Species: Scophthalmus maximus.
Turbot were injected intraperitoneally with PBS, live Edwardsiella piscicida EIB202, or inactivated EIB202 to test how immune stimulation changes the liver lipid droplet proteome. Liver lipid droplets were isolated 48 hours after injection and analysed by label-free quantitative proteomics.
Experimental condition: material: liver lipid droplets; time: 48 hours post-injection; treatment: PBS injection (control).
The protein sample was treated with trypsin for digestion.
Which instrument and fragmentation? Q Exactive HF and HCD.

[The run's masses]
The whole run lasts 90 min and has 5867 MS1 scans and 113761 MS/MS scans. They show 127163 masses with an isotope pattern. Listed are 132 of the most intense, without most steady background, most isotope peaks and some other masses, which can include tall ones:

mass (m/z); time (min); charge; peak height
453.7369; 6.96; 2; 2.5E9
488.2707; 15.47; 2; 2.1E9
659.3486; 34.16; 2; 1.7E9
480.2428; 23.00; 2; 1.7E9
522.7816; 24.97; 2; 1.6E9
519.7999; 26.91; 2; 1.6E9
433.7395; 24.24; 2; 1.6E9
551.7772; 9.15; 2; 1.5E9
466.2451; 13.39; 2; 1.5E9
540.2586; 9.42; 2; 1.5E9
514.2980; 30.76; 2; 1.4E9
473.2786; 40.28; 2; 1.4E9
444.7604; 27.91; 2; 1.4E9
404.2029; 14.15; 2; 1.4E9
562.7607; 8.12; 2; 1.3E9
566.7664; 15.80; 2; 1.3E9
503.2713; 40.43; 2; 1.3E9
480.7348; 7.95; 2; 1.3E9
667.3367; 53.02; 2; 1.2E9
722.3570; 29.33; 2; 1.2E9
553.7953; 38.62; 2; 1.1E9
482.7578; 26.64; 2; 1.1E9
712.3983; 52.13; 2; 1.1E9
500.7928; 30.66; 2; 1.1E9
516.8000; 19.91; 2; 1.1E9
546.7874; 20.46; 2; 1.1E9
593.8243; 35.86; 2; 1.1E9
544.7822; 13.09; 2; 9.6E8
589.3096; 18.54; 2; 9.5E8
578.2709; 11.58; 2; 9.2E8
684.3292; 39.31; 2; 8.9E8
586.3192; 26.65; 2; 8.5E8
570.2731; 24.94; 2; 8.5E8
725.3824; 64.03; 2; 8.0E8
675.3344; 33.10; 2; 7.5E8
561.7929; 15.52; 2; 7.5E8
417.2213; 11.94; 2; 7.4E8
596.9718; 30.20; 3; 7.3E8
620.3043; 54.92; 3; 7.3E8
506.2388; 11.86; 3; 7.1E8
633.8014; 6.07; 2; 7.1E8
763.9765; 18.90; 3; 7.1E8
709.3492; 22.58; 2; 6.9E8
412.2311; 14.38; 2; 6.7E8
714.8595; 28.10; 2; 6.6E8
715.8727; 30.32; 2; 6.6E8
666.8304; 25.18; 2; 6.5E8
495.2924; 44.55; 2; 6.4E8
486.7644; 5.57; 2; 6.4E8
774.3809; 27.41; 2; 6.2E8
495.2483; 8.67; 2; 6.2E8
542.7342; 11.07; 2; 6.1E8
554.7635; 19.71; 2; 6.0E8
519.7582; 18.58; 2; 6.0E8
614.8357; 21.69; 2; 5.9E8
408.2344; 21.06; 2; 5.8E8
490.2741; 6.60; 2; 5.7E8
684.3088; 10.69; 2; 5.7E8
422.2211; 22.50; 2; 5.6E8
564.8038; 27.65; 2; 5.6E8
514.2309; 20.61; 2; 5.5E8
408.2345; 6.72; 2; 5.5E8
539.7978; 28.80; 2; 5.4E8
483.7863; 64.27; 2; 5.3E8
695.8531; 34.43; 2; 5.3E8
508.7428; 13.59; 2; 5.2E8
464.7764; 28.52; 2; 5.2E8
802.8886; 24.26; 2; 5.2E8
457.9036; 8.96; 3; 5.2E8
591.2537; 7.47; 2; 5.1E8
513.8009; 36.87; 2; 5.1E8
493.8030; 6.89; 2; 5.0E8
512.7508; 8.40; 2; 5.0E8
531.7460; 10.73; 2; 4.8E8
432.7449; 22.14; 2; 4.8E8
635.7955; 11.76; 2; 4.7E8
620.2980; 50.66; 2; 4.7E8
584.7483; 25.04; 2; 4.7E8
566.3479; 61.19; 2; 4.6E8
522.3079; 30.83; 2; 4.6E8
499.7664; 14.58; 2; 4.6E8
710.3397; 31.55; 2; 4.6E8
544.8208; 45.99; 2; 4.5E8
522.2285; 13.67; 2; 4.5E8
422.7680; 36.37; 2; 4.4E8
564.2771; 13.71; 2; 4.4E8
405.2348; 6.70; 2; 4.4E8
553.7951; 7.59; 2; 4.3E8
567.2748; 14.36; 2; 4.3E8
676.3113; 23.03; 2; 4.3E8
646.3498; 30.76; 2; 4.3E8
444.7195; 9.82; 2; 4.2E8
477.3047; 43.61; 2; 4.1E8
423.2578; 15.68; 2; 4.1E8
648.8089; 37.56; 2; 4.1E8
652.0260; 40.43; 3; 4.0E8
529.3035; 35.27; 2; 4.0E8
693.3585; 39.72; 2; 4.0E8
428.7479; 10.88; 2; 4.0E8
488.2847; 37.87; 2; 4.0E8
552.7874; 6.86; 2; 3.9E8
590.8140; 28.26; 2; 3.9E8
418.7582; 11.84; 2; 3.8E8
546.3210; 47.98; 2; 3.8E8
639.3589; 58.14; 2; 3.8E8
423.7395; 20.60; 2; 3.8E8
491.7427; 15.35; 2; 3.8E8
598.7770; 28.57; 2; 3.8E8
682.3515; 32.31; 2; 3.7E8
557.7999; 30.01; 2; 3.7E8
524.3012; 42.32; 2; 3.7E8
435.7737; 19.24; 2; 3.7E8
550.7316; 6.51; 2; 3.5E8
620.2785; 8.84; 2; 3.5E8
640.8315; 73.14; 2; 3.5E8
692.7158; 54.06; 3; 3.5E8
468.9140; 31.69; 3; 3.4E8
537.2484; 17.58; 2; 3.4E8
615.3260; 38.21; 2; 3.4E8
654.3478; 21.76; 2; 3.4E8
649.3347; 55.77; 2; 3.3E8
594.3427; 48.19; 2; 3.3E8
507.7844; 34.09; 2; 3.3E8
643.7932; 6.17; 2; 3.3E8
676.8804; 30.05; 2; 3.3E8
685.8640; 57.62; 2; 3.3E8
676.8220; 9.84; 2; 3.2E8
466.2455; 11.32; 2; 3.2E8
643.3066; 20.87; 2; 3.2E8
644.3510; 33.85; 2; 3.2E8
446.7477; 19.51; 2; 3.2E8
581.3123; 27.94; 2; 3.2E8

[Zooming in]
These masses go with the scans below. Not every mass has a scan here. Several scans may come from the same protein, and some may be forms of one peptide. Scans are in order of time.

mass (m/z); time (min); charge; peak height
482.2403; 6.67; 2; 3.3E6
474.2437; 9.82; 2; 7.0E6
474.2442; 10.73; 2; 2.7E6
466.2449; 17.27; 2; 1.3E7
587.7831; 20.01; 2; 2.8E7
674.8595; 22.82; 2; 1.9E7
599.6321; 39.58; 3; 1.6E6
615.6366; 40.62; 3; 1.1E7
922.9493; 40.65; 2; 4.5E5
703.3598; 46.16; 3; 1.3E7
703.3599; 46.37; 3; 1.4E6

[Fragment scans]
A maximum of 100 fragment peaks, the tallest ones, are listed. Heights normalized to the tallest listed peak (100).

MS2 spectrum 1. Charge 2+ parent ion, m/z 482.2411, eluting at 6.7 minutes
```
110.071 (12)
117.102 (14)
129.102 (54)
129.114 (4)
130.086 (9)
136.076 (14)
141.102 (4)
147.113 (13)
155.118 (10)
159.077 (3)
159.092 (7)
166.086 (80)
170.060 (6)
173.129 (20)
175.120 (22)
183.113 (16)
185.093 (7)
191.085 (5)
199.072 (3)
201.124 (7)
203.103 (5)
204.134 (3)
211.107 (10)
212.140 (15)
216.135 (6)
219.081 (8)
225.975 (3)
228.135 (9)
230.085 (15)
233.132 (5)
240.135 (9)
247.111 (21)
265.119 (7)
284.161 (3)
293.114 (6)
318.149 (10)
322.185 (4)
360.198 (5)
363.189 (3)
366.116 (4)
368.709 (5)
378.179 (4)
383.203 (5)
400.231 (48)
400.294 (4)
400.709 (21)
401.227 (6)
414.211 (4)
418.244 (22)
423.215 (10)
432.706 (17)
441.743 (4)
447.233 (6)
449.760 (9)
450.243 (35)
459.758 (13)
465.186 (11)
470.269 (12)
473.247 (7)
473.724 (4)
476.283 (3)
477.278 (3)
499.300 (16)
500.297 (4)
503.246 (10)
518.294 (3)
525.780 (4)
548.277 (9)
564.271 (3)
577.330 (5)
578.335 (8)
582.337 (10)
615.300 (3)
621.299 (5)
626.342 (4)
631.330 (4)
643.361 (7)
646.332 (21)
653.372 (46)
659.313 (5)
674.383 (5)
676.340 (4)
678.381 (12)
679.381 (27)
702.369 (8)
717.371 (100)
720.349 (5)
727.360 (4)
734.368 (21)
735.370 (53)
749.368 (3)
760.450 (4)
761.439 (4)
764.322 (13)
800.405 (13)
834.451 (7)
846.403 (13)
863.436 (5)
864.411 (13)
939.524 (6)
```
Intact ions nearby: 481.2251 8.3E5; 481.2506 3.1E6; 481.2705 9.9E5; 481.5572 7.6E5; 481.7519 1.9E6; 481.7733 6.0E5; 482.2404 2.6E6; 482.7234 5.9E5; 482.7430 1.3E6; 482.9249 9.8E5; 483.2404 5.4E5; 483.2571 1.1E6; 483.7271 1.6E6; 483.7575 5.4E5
Best hit: VM(ox)AM(ox)VPQR, probability 99%
Explained peaks:
129.114	immonium R
175.120	y1
183.113	b2-CH4SO
247.111	b2
318.149	b3
366.116	internal M(ox)AM(ox)
383.203	y3-NH3
400.231	y3
400.709	y7-CH4SO 2+
432.706	y7 2+
450.243	parent-CH4SO 2+
465.186	b4
473.724	parent-NH3 2+
499.300	y4
582.337	y5-CH4SO
646.332	y5
653.372	y6-CH4SO
717.371	y6
800.405	y7-CH4SO
864.411	y7
Apparently also in the isolation window: SKYEEMQTSANR, 3+, precursor 481.89. Ions: b2 216.135, y3 360.198, y4 447.233, y5 548.277, y6 676.340

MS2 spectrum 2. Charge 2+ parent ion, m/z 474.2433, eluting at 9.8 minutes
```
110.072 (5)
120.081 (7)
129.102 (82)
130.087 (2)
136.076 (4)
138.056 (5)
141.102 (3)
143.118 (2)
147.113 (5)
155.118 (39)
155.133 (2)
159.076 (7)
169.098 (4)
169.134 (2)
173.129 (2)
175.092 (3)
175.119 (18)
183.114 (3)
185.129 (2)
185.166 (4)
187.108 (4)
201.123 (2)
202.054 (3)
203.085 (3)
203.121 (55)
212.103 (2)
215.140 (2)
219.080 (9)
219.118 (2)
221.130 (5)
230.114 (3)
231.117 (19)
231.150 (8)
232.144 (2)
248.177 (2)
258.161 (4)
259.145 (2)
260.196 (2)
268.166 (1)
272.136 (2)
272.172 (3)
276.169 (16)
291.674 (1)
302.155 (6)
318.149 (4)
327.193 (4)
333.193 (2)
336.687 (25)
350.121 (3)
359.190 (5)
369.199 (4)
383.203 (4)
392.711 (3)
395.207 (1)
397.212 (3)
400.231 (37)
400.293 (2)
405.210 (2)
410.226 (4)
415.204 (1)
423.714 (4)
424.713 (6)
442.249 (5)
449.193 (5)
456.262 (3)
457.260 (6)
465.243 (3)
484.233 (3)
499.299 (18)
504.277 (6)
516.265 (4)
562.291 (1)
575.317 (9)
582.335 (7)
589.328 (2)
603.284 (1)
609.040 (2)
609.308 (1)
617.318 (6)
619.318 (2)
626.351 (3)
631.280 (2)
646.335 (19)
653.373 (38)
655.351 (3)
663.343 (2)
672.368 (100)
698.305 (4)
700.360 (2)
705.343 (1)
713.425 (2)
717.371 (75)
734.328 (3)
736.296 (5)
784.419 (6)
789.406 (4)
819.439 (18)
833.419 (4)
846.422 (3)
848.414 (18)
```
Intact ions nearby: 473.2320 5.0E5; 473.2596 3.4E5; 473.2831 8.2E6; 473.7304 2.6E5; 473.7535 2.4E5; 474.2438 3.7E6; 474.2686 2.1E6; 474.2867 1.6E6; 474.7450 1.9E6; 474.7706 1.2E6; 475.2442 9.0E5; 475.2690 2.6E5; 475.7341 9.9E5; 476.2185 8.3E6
Compared with scan 1, the neutral mass is about 16.00 Da lighter. Shared peaks include scan 1's y1, y3, y4, y5 and y6. Moved by the same mass, divided by the ion's charge: that scan's b2 to 231.117, b3 to 302.155, b4 to 449.193, y7 to 848.414, y7 2+ to 424.713.
Best hit: VMAM(ox)VPQR, probability 99%
Explained peaks:
175.119	y1
203.121	a2
231.117	b2
302.155	b3
318.149	internal AM(ox)V
327.193	y6-CH4SO 2+
350.121	internal MAM(ox)
359.190	y6 2+
383.203	y3-NH3
392.711	y7-CH4SO 2+
400.231	y3
415.204	internal AM(ox)VP
424.713	y7 2+
449.193	b4
465.243	parent-H2O 2+
499.299	y4
582.335	y5-CH4SO
646.335	y5
653.373	y6-CH4SO
717.371	y6
784.419	y7-CH4SO
848.414	y7
Apparently also in the isolation window: KFPAVETR, 2+, precursor 474.27. Ions: b2 276.169, y3 405.210, y4 504.277, y5 575.317, y6 672.368, y7 819.439

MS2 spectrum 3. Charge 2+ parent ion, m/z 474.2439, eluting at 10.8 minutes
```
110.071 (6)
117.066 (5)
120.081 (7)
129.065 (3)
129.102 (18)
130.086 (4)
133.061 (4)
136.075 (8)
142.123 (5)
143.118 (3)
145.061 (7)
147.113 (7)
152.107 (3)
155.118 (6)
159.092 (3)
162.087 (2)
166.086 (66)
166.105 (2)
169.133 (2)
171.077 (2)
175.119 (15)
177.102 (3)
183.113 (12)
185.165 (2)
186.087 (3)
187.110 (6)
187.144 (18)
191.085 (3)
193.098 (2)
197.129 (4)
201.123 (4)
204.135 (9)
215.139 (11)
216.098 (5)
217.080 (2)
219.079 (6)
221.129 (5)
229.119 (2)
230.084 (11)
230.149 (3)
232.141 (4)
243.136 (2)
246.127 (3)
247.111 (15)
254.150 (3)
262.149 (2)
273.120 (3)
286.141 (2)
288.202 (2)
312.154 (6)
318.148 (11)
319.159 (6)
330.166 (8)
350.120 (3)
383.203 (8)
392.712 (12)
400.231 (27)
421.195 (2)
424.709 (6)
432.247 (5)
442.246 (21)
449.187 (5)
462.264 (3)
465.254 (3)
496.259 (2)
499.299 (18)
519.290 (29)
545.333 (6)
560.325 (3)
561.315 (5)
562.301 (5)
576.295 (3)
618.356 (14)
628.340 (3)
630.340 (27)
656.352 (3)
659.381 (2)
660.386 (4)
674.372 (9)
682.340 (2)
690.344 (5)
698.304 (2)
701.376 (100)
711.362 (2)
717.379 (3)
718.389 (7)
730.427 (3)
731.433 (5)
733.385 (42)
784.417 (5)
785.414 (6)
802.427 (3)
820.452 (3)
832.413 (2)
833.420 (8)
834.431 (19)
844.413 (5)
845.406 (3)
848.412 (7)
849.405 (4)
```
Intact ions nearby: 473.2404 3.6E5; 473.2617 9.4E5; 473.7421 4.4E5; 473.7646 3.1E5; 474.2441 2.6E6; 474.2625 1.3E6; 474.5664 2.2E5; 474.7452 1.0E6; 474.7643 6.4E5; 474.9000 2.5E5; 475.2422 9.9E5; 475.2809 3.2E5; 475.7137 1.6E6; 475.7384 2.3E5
Same precursor as scan 2. A modification may sit on another residue here, which would move the fragments between the two sites. Shared peaks include that scan's b4, y1, y3, y4, y7 and y7 2+.
Best hit: VM(ox)AMVPQR, probability 99%
Explained peaks:
175.119	y1
183.113	b2-CH4SO
247.111	b2
254.150	b3-CH4SO
318.148	b3
350.120	internal M(ox)AM
383.203	y3-NH3
392.712	y7-CH4SO 2+
400.231	y3
421.195	a4
424.709	y7 2+
442.246	parent-CH4SO 2+
449.187	b4
499.299	y4
630.340	y5
701.376	y6
784.417	y7-CH4SO
848.412	y7
Apparently also in the isolation window: SGQELLDGK, 2+, precursor 473.74. Ions: b2 145.061, y1 147.113, y2 204.135, b3 273.120, y3 319.159, y4 432.247, y5 545.333, y6 674.372, y7 802.427

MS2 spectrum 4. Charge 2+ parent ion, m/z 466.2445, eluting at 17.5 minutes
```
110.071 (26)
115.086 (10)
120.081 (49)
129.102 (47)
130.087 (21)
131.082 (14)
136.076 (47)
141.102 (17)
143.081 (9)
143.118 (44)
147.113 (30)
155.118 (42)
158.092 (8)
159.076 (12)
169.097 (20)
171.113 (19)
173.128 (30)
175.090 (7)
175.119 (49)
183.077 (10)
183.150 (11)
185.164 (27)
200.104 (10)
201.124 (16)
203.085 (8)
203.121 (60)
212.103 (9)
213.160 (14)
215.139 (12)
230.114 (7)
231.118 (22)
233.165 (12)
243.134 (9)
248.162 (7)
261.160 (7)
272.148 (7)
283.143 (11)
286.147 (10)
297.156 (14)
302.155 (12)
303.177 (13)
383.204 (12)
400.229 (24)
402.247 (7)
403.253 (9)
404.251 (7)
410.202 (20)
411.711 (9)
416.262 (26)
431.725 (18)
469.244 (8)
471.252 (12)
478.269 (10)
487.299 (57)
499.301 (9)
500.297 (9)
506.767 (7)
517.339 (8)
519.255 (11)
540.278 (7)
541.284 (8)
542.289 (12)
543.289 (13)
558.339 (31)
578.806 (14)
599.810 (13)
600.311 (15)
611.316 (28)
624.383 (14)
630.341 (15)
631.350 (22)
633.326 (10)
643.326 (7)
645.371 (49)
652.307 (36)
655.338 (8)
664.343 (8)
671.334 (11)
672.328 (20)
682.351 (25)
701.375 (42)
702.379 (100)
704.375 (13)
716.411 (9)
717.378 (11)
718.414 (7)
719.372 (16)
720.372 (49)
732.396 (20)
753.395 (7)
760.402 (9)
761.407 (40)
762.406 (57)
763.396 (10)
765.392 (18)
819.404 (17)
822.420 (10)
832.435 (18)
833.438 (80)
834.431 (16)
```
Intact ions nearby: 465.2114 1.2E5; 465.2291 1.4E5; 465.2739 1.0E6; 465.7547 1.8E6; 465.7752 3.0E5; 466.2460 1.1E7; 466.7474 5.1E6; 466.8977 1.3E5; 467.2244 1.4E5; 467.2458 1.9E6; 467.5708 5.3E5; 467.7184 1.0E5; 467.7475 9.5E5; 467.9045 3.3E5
Against scan 2, the neutral mass is about 16.00 Da lighter. Shared peaks include that scan's b2, b3, y1, y3 and y4. Moved by the same mass: that scan's y5 to 630.341, y6 to 701.375.
Best hit: VMAMVPQR, probability 99%
Explained peaks:
158.092	y1-NH3
175.119	y1
203.121	a2
231.118	b2
286.147	y2-NH3
302.155	b3
303.177	y2
383.204	y3-NH3
400.229	y3
499.301	y4
611.316	b6-H2O
630.341	y5
701.375	y6

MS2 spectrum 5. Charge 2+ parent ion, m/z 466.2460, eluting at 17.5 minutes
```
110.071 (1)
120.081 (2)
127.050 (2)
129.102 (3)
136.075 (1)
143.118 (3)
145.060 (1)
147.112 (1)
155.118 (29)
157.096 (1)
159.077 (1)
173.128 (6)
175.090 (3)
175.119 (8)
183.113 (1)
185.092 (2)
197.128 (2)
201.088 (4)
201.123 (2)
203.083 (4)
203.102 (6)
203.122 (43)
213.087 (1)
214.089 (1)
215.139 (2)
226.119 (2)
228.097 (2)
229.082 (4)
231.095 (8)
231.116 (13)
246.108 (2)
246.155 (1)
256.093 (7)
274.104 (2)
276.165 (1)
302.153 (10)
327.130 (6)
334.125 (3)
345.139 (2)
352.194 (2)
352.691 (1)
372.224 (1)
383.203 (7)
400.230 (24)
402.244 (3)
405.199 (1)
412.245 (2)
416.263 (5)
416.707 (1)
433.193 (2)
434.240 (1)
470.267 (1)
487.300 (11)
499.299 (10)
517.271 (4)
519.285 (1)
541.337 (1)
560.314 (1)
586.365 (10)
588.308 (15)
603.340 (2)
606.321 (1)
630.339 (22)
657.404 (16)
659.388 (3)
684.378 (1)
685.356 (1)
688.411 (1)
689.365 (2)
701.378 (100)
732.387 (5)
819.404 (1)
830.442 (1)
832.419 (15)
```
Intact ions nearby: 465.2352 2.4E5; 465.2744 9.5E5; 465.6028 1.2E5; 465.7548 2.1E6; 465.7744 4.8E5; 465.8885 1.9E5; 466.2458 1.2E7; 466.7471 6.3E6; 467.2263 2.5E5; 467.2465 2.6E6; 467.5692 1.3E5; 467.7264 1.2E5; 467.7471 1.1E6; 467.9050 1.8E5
Same precursor as scan 4 and at about the same time. The peaks in common include scan 4's b2, b3, y1, y3, y4, y5 and y6.
Best hit: VMAMVPQR, probability 99%
Explained peaks:
175.090	internal MA-CO
175.119	y1
197.128	internal VP
203.083	internal MA
203.122	a2
226.119	internal PQ
231.116	b2
302.153	b3
334.125	internal MAM
383.203	y3-NH3
400.230	y3
405.199	a4
433.193	b4
499.299	y4
630.339	y5
701.378	y6
832.419	y7

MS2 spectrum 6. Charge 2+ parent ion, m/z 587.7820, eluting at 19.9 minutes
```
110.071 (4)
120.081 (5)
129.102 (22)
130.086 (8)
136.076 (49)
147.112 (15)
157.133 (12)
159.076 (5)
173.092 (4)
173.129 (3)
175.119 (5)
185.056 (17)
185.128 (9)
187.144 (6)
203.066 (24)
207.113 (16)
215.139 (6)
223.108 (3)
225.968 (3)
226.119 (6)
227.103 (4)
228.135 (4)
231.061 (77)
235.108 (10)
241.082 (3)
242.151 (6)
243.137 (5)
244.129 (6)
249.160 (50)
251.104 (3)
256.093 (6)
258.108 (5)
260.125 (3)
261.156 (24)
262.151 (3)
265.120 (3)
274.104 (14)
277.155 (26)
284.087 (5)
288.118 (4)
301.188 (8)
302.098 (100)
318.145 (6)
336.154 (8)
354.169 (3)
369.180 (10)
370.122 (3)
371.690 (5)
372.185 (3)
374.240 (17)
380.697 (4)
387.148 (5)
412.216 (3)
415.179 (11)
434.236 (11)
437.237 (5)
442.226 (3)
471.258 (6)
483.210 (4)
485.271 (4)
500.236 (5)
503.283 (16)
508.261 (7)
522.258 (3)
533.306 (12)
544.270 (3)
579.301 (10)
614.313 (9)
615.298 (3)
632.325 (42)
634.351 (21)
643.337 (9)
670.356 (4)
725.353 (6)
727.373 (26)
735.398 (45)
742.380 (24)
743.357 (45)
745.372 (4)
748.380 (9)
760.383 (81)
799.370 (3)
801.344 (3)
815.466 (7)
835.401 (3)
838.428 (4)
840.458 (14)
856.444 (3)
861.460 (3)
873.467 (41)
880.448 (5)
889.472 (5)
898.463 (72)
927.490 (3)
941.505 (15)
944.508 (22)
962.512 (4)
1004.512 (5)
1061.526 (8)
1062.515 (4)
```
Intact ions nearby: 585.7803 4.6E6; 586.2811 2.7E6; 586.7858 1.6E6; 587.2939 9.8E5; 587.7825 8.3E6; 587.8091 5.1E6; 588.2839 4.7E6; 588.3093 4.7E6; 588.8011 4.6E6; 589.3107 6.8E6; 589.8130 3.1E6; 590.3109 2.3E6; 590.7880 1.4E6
Best hit: DDALQEELNK, probability 99%
Explained peaks:
129.102	y1-H2O
130.086	y1-NH3
147.112	y1
157.133	internal AL-CO
185.128	internal AL
203.066	a2
228.135	internal LN
231.061	b2
242.151	internal LQ
244.129	y2-NH3
258.108	internal QE
261.156	y2
274.104	a3
284.087	b3-H2O
302.098	b3
371.690	y6-H2O 2+
372.185	y6-NH3 2+
374.240	y3
380.697	y6 2+
387.148	internal QEE
415.179	b4
437.237	y7 2+
442.226	internal ALQE
485.271	y4-H2O
500.236	internal LQEE
503.283	y4
614.313	y5-H2O
615.298	y5-NH3
632.325	y5
742.380	y6-H2O
743.357	y6-NH3
760.383	y6
856.444	y7-NH3
873.467	y7
944.508	y8
Apparently also in the isolation window: LYYTTVTASR, 2+, precursor 587.81. Ions: y1 175.119, y2 262.151, b2 277.155, y4 434.236, y5 533.306, y6 634.351, y7 735.398, y8 898.463, y9 1061.526

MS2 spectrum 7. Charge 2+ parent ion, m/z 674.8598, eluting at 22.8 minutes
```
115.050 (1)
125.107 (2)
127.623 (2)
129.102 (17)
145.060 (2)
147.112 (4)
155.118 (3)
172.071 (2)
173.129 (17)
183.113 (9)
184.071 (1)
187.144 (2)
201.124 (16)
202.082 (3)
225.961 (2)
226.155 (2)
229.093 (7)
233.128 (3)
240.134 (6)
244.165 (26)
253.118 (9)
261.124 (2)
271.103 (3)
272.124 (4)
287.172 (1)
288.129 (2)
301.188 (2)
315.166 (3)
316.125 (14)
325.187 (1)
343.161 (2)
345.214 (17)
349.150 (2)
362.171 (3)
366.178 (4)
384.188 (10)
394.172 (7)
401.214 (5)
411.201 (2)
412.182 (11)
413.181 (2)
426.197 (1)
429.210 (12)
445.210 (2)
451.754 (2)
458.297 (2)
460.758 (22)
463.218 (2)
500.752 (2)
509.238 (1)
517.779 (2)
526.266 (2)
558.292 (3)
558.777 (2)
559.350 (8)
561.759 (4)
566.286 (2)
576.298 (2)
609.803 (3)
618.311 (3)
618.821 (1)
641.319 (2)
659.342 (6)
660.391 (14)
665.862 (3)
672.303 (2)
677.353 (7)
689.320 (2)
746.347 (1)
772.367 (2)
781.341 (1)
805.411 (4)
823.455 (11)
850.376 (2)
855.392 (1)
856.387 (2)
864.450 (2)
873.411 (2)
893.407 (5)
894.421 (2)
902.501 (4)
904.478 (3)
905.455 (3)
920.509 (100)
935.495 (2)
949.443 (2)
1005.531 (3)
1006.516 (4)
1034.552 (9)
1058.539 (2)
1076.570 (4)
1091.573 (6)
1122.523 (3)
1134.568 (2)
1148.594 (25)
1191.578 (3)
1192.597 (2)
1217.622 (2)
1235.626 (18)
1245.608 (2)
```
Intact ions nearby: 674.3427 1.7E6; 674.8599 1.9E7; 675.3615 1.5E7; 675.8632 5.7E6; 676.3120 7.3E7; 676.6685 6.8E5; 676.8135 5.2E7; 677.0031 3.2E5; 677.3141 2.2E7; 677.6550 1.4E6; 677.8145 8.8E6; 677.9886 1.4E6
Best hit: LSGGNPYTTITPK, probability 99%
Explained peaks:
115.050	internal GG
129.102	y1-H2O
145.060	internal SG
147.112	y1
172.071	internal GN
173.129	a2
183.113	b2-H2O
184.071	internal SGG-H2O
201.124	b2
202.082	internal SGG
226.155	y2-H2O
229.093	internal GGN
233.128	internal PY-CO
240.134	b3-H2O
244.165	y2
261.124	internal PY
287.172	a4
315.166	b4
316.125	internal SGGN
345.214	y3
362.171	internal PYT
401.214	a5
411.201	b5-H2O
412.182	b5-NH3
429.210	b5
451.754	y8-H2O 2+
458.297	y4
460.758	y8 2+
463.218	internal PYTT
509.238	b6-NH3
517.779	y9 2+
526.266	b6
559.350	y5
566.286	y11-NH3 2+
576.298	internal PYTTI
609.803	y12-NH3 2+
618.311	y12 2+
660.391	y6
672.303	b7-NH3
677.353	internal PYTTIT
689.320	b7
772.367	b8-H2O
823.455	y7
873.411	b9-H2O
902.501	y8-H2O
920.509	y8
1034.552	y9
1091.573	y10
1148.594	y11
1217.622	y12-H2O
1235.626	y12

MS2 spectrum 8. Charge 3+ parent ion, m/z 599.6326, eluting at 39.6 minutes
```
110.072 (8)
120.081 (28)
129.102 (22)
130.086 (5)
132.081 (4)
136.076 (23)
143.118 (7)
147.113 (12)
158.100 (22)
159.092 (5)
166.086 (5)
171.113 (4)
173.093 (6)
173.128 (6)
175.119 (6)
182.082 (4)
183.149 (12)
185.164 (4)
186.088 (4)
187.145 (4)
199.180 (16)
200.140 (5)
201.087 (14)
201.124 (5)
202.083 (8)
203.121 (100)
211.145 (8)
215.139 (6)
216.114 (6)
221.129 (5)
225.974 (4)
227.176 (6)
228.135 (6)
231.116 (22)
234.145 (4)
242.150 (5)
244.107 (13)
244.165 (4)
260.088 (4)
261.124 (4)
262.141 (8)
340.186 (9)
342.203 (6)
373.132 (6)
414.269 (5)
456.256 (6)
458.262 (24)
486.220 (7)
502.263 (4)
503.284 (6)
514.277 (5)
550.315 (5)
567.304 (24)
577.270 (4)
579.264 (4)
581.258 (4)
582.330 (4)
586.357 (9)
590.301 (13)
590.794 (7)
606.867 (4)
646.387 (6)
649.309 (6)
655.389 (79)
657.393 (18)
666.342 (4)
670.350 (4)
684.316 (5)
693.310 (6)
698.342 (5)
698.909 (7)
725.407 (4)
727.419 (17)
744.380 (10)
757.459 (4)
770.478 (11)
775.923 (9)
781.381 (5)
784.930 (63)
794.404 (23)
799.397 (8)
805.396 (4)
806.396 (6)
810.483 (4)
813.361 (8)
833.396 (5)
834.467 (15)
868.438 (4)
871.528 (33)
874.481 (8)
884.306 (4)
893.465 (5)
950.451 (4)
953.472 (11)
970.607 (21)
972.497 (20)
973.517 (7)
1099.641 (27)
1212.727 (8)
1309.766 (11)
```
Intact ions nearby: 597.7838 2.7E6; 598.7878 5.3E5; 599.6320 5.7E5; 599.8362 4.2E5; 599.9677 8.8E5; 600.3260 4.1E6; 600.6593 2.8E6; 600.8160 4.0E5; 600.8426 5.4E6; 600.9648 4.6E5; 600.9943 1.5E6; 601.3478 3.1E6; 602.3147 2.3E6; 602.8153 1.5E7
Best hit: AEFATQANAVGAYIQDK, probability 90%
Explained peaks:
120.081	immonium F
129.102	y1-H2O
130.086	y1-NH3
136.076	immonium Y
147.113	y1
173.093	a2
201.087	b2
262.141	y2
503.284	y4
649.309	y5-NH3
666.342	y5
794.404	y7
893.465	y8
Apparently also in the isolation window: MVDGSPIEVTLAKPVDK, 3+, precursor 600.33. Ions: b2 231.116, y4 458.262, y5 586.357, y6 657.393, y7 770.478, y8 871.528, y10 1099.641, y11 1212.727, y12 1309.766

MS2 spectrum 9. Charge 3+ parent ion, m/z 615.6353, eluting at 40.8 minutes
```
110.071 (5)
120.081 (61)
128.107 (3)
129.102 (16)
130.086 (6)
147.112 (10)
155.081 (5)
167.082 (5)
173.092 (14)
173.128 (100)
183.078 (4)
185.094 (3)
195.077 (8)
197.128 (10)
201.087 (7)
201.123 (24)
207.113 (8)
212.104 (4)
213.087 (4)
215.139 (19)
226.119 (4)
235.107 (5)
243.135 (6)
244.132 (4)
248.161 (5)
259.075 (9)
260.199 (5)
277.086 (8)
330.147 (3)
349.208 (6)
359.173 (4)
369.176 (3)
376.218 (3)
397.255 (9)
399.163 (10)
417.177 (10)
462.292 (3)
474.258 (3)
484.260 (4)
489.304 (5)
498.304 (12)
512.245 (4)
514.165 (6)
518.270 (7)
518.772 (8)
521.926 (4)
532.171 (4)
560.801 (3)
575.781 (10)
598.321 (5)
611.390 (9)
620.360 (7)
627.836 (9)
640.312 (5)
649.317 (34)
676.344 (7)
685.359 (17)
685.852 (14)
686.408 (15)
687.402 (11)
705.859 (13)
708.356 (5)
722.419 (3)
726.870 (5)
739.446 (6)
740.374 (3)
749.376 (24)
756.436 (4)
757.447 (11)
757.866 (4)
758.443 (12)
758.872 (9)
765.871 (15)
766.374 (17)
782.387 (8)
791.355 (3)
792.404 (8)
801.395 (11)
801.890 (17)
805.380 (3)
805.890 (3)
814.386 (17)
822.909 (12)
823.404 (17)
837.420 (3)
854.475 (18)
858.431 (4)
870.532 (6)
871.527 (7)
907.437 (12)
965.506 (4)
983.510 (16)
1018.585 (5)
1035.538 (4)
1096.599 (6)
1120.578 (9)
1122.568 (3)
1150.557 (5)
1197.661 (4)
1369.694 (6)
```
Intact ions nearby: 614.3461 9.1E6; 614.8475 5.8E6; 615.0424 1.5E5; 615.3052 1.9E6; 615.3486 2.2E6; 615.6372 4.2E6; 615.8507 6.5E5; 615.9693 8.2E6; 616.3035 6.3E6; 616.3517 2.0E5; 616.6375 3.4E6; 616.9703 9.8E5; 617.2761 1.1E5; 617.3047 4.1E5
Best hit: SIEM(ox)NGTLEDQLTHLK, probability 90%
Explained peaks:
110.071	immonium H
129.102	y1-H2O
130.086	y1-NH3
147.112	y1
173.128	a2
201.123	b2
260.199	y2
397.255	y3
498.304	y4
611.390	y5
627.836	y11 2+
676.344	y12-NH3 2+
722.419	y6-NH3
739.446	y6
749.376	y13-H2O 2+
814.386	y14-NH3 2+
822.909	y14 2+
823.404	y14 2+ isotope
854.475	y7
965.506	y8-H2O
983.510	y8
1096.599	y9
1197.661	y10
Apparently also in the isolation window: EAFSLFDKDGDGTITTK, 3+, precursor 615.64. Ions: b2 201.087, y2 248.161, y3 349.208, y4 462.292, y6 620.360, y9 907.437, y10 1035.538, y11 1150.557

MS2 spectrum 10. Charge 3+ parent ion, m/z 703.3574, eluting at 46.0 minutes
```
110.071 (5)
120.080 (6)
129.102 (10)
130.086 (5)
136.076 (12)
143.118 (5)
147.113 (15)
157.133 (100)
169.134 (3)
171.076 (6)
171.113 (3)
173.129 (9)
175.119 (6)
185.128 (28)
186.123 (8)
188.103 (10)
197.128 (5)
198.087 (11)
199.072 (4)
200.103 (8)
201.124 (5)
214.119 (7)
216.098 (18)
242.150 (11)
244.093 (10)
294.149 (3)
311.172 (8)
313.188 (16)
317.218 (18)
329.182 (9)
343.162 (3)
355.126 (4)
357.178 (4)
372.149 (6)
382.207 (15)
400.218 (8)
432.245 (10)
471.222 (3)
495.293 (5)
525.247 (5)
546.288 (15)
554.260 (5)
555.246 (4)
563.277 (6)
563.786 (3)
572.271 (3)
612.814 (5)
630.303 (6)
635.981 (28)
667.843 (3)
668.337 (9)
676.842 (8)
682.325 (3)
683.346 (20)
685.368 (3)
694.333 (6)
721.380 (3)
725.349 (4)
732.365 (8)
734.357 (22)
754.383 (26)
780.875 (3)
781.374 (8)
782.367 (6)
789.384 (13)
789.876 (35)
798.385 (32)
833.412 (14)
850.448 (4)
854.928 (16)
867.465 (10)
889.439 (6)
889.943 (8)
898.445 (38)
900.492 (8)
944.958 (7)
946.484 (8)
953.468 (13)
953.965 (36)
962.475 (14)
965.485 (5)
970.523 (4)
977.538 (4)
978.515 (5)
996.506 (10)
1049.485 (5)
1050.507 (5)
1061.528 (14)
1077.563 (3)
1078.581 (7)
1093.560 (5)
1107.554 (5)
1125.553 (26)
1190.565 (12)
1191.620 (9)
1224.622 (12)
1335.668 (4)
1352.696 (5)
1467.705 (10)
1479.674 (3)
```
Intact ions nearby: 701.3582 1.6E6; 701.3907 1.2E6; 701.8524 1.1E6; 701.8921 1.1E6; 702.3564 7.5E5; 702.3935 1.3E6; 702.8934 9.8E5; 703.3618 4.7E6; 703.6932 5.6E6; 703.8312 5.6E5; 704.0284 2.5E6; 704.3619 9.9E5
Best hit: AIQSIQDQVEEIAHNN(deam)GIK, probability 98%
Explained peaks:
110.071	immonium H
129.102	y1-H2O
130.086	y1-NH3
143.118	internal GI-CO
147.113	y1
157.133	a2
171.113	internal GI
173.129	internal SI-CO
185.128	b2
188.103	internal QS-CO
198.087	internal QS-H2O
201.124	internal SI
216.098	internal QS
242.150	internal IQ
244.093	internal QD
311.172	internal IQS-H2O
313.188	b3
317.218	y3
329.182	internal IQS
343.162	internal DQV
357.178	internal IQD
372.149	internal QDQ
382.207	b4-H2O
400.218	b4
432.245	y4
471.222	internal QDQV
495.293	b5-H2O
546.288	y5
563.277	y10 2+
612.814	y11 2+
667.843	y12-H2O 2+
676.842	y12 2+
683.346	y6
725.349	y13-H2O 2+
734.357	y13 2+
754.383	y7
789.384	y14-H2O 2+
789.876	y14-NH3 2+
798.385	y14 2+
850.448	y8-NH3
854.928	y15 2+
867.465	y8
889.439	y16-H2O 2+
889.943	y16-H2O 2+ isotope
898.445	y16 2+
953.468	y17-H2O 2+
953.965	y17-NH3 2+
962.475	y17 2+
996.506	y9
1125.553	y10
1224.622	y11
1467.705	y13

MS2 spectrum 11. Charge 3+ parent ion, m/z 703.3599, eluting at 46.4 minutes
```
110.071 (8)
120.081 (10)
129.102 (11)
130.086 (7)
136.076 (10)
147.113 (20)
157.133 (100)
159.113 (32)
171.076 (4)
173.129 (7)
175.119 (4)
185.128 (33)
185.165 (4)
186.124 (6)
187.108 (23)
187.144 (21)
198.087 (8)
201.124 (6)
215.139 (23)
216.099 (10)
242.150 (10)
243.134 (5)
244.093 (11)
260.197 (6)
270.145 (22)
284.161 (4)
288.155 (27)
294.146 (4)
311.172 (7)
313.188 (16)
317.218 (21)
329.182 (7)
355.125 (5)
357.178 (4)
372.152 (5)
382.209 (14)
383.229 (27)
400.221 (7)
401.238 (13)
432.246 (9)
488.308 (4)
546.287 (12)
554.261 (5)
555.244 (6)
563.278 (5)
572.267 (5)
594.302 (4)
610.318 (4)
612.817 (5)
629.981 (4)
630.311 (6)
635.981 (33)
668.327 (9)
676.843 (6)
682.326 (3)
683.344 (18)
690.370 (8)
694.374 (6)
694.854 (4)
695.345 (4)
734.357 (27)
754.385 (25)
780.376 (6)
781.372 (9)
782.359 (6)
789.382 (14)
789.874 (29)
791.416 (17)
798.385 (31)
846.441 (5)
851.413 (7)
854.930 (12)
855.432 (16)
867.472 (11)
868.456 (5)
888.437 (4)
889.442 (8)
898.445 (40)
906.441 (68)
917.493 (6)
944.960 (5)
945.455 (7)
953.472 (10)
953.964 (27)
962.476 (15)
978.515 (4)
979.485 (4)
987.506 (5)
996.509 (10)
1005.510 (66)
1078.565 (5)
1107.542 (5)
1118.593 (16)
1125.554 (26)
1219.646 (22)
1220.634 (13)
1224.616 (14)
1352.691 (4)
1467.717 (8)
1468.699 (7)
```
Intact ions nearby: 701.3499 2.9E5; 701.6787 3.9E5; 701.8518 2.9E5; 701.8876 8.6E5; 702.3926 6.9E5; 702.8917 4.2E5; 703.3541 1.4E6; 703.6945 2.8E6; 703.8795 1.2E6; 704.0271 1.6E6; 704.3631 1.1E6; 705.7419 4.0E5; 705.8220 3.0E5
The same precursor as scan 10 and at about the same time. Shared peaks include that scan's y11 2+, y12 2+, y13, y13 2+, y14 2+, y15 2+, y16 2+ and y17 2+.
Best hit: AIQSIQDQVEEIAHNN(deam)GIK, probability 99%
Explained peaks:
110.071	immonium H
129.102	y1-H2O
130.086	y1-NH3
147.113	y1
157.133	a2
159.113	y3 2+
173.129	internal SI-CO
185.128	b2
198.087	internal QS-H2O
201.124	internal SI
215.139	internal EI-CO
216.099	internal QS
242.150	internal IQ
243.134	internal EI
244.093	internal QD
260.197	y2
311.172	internal IQS-H2O
313.188	b3
317.218	y3
329.182	internal IQS
357.178	internal IQD
372.152	internal QDQ
382.209	b4-H2O
400.221	b4
432.246	y4
546.287	y5
563.278	y10 2+
612.817	y11 2+
668.327	y12-NH3 2+
676.843	y12 2+
683.344	y6
734.357	y13 2+
754.385	y7
789.382	y14-H2O 2+
789.874	y14-NH3 2+
798.385	y14 2+
854.930	y15 2+
855.432	y15 2+ isotope
867.472	y8
889.442	y16-H2O 2+
898.445	y16 2+
953.472	y17-H2O 2+
953.964	y17-NH3 2+
962.476	y17 2+
979.485	y9-NH3
996.509	y9
1107.542	y10-H2O
1125.554	y10
1224.616	y11
1352.691	y12
1467.717	y13

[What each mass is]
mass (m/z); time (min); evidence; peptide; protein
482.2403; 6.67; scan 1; VM(ox)AM(ox)VPQR; Actinin alpha 4 (A0A2U9B3V7)
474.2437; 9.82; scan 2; VMAM(ox)VPQR; Actinin alpha 4 (A0A2U9B3V7)
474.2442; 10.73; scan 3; VM(ox)AMVPQR; Actinin alpha 4 (A0A2U9B3V7)
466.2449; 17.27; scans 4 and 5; VMAMVPQR; Actinin alpha 4 (A0A2U9B3V7)
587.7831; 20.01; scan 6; DDALQEELNK; Actinin alpha 4 (A0A2U9B3V7)
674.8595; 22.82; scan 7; LSGGNPYTTITPK; Actinin alpha 4 (A0A2U9B3V7)
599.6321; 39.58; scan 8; AEFATQANAVGAYIQDK; Actinin alpha 4 (A0A2U9B3V7)
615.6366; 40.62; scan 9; SIEM(ox)NGTLEDQLTHLK; Actinin alpha 4 (A0A2U9B3V7)
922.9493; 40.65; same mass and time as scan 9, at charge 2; SIEM(ox)NGTLEDQLTHLK; Actinin alpha 4 (A0A2U9B3V7)
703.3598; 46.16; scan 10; AIQSIQDQVEEIAHNN(deam)GIK; Actinin alpha 4 (A0A2U9B3V7)
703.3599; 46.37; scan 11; AIQSIQDQVEEIAHNN(deam)GIK; Actinin alpha 4 (A0A2U9B3V7)

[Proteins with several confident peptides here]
- Scans 1, 2, 3, 4, 5, 6, 7, 8, 9, 10 and 11: 6 peptides of Actinin alpha 4 (SMAX5B_019938, A0A2U9B3V7). These scans cover residues 574-605, 614-631, 640-656 and 664-679 of its 899 residues.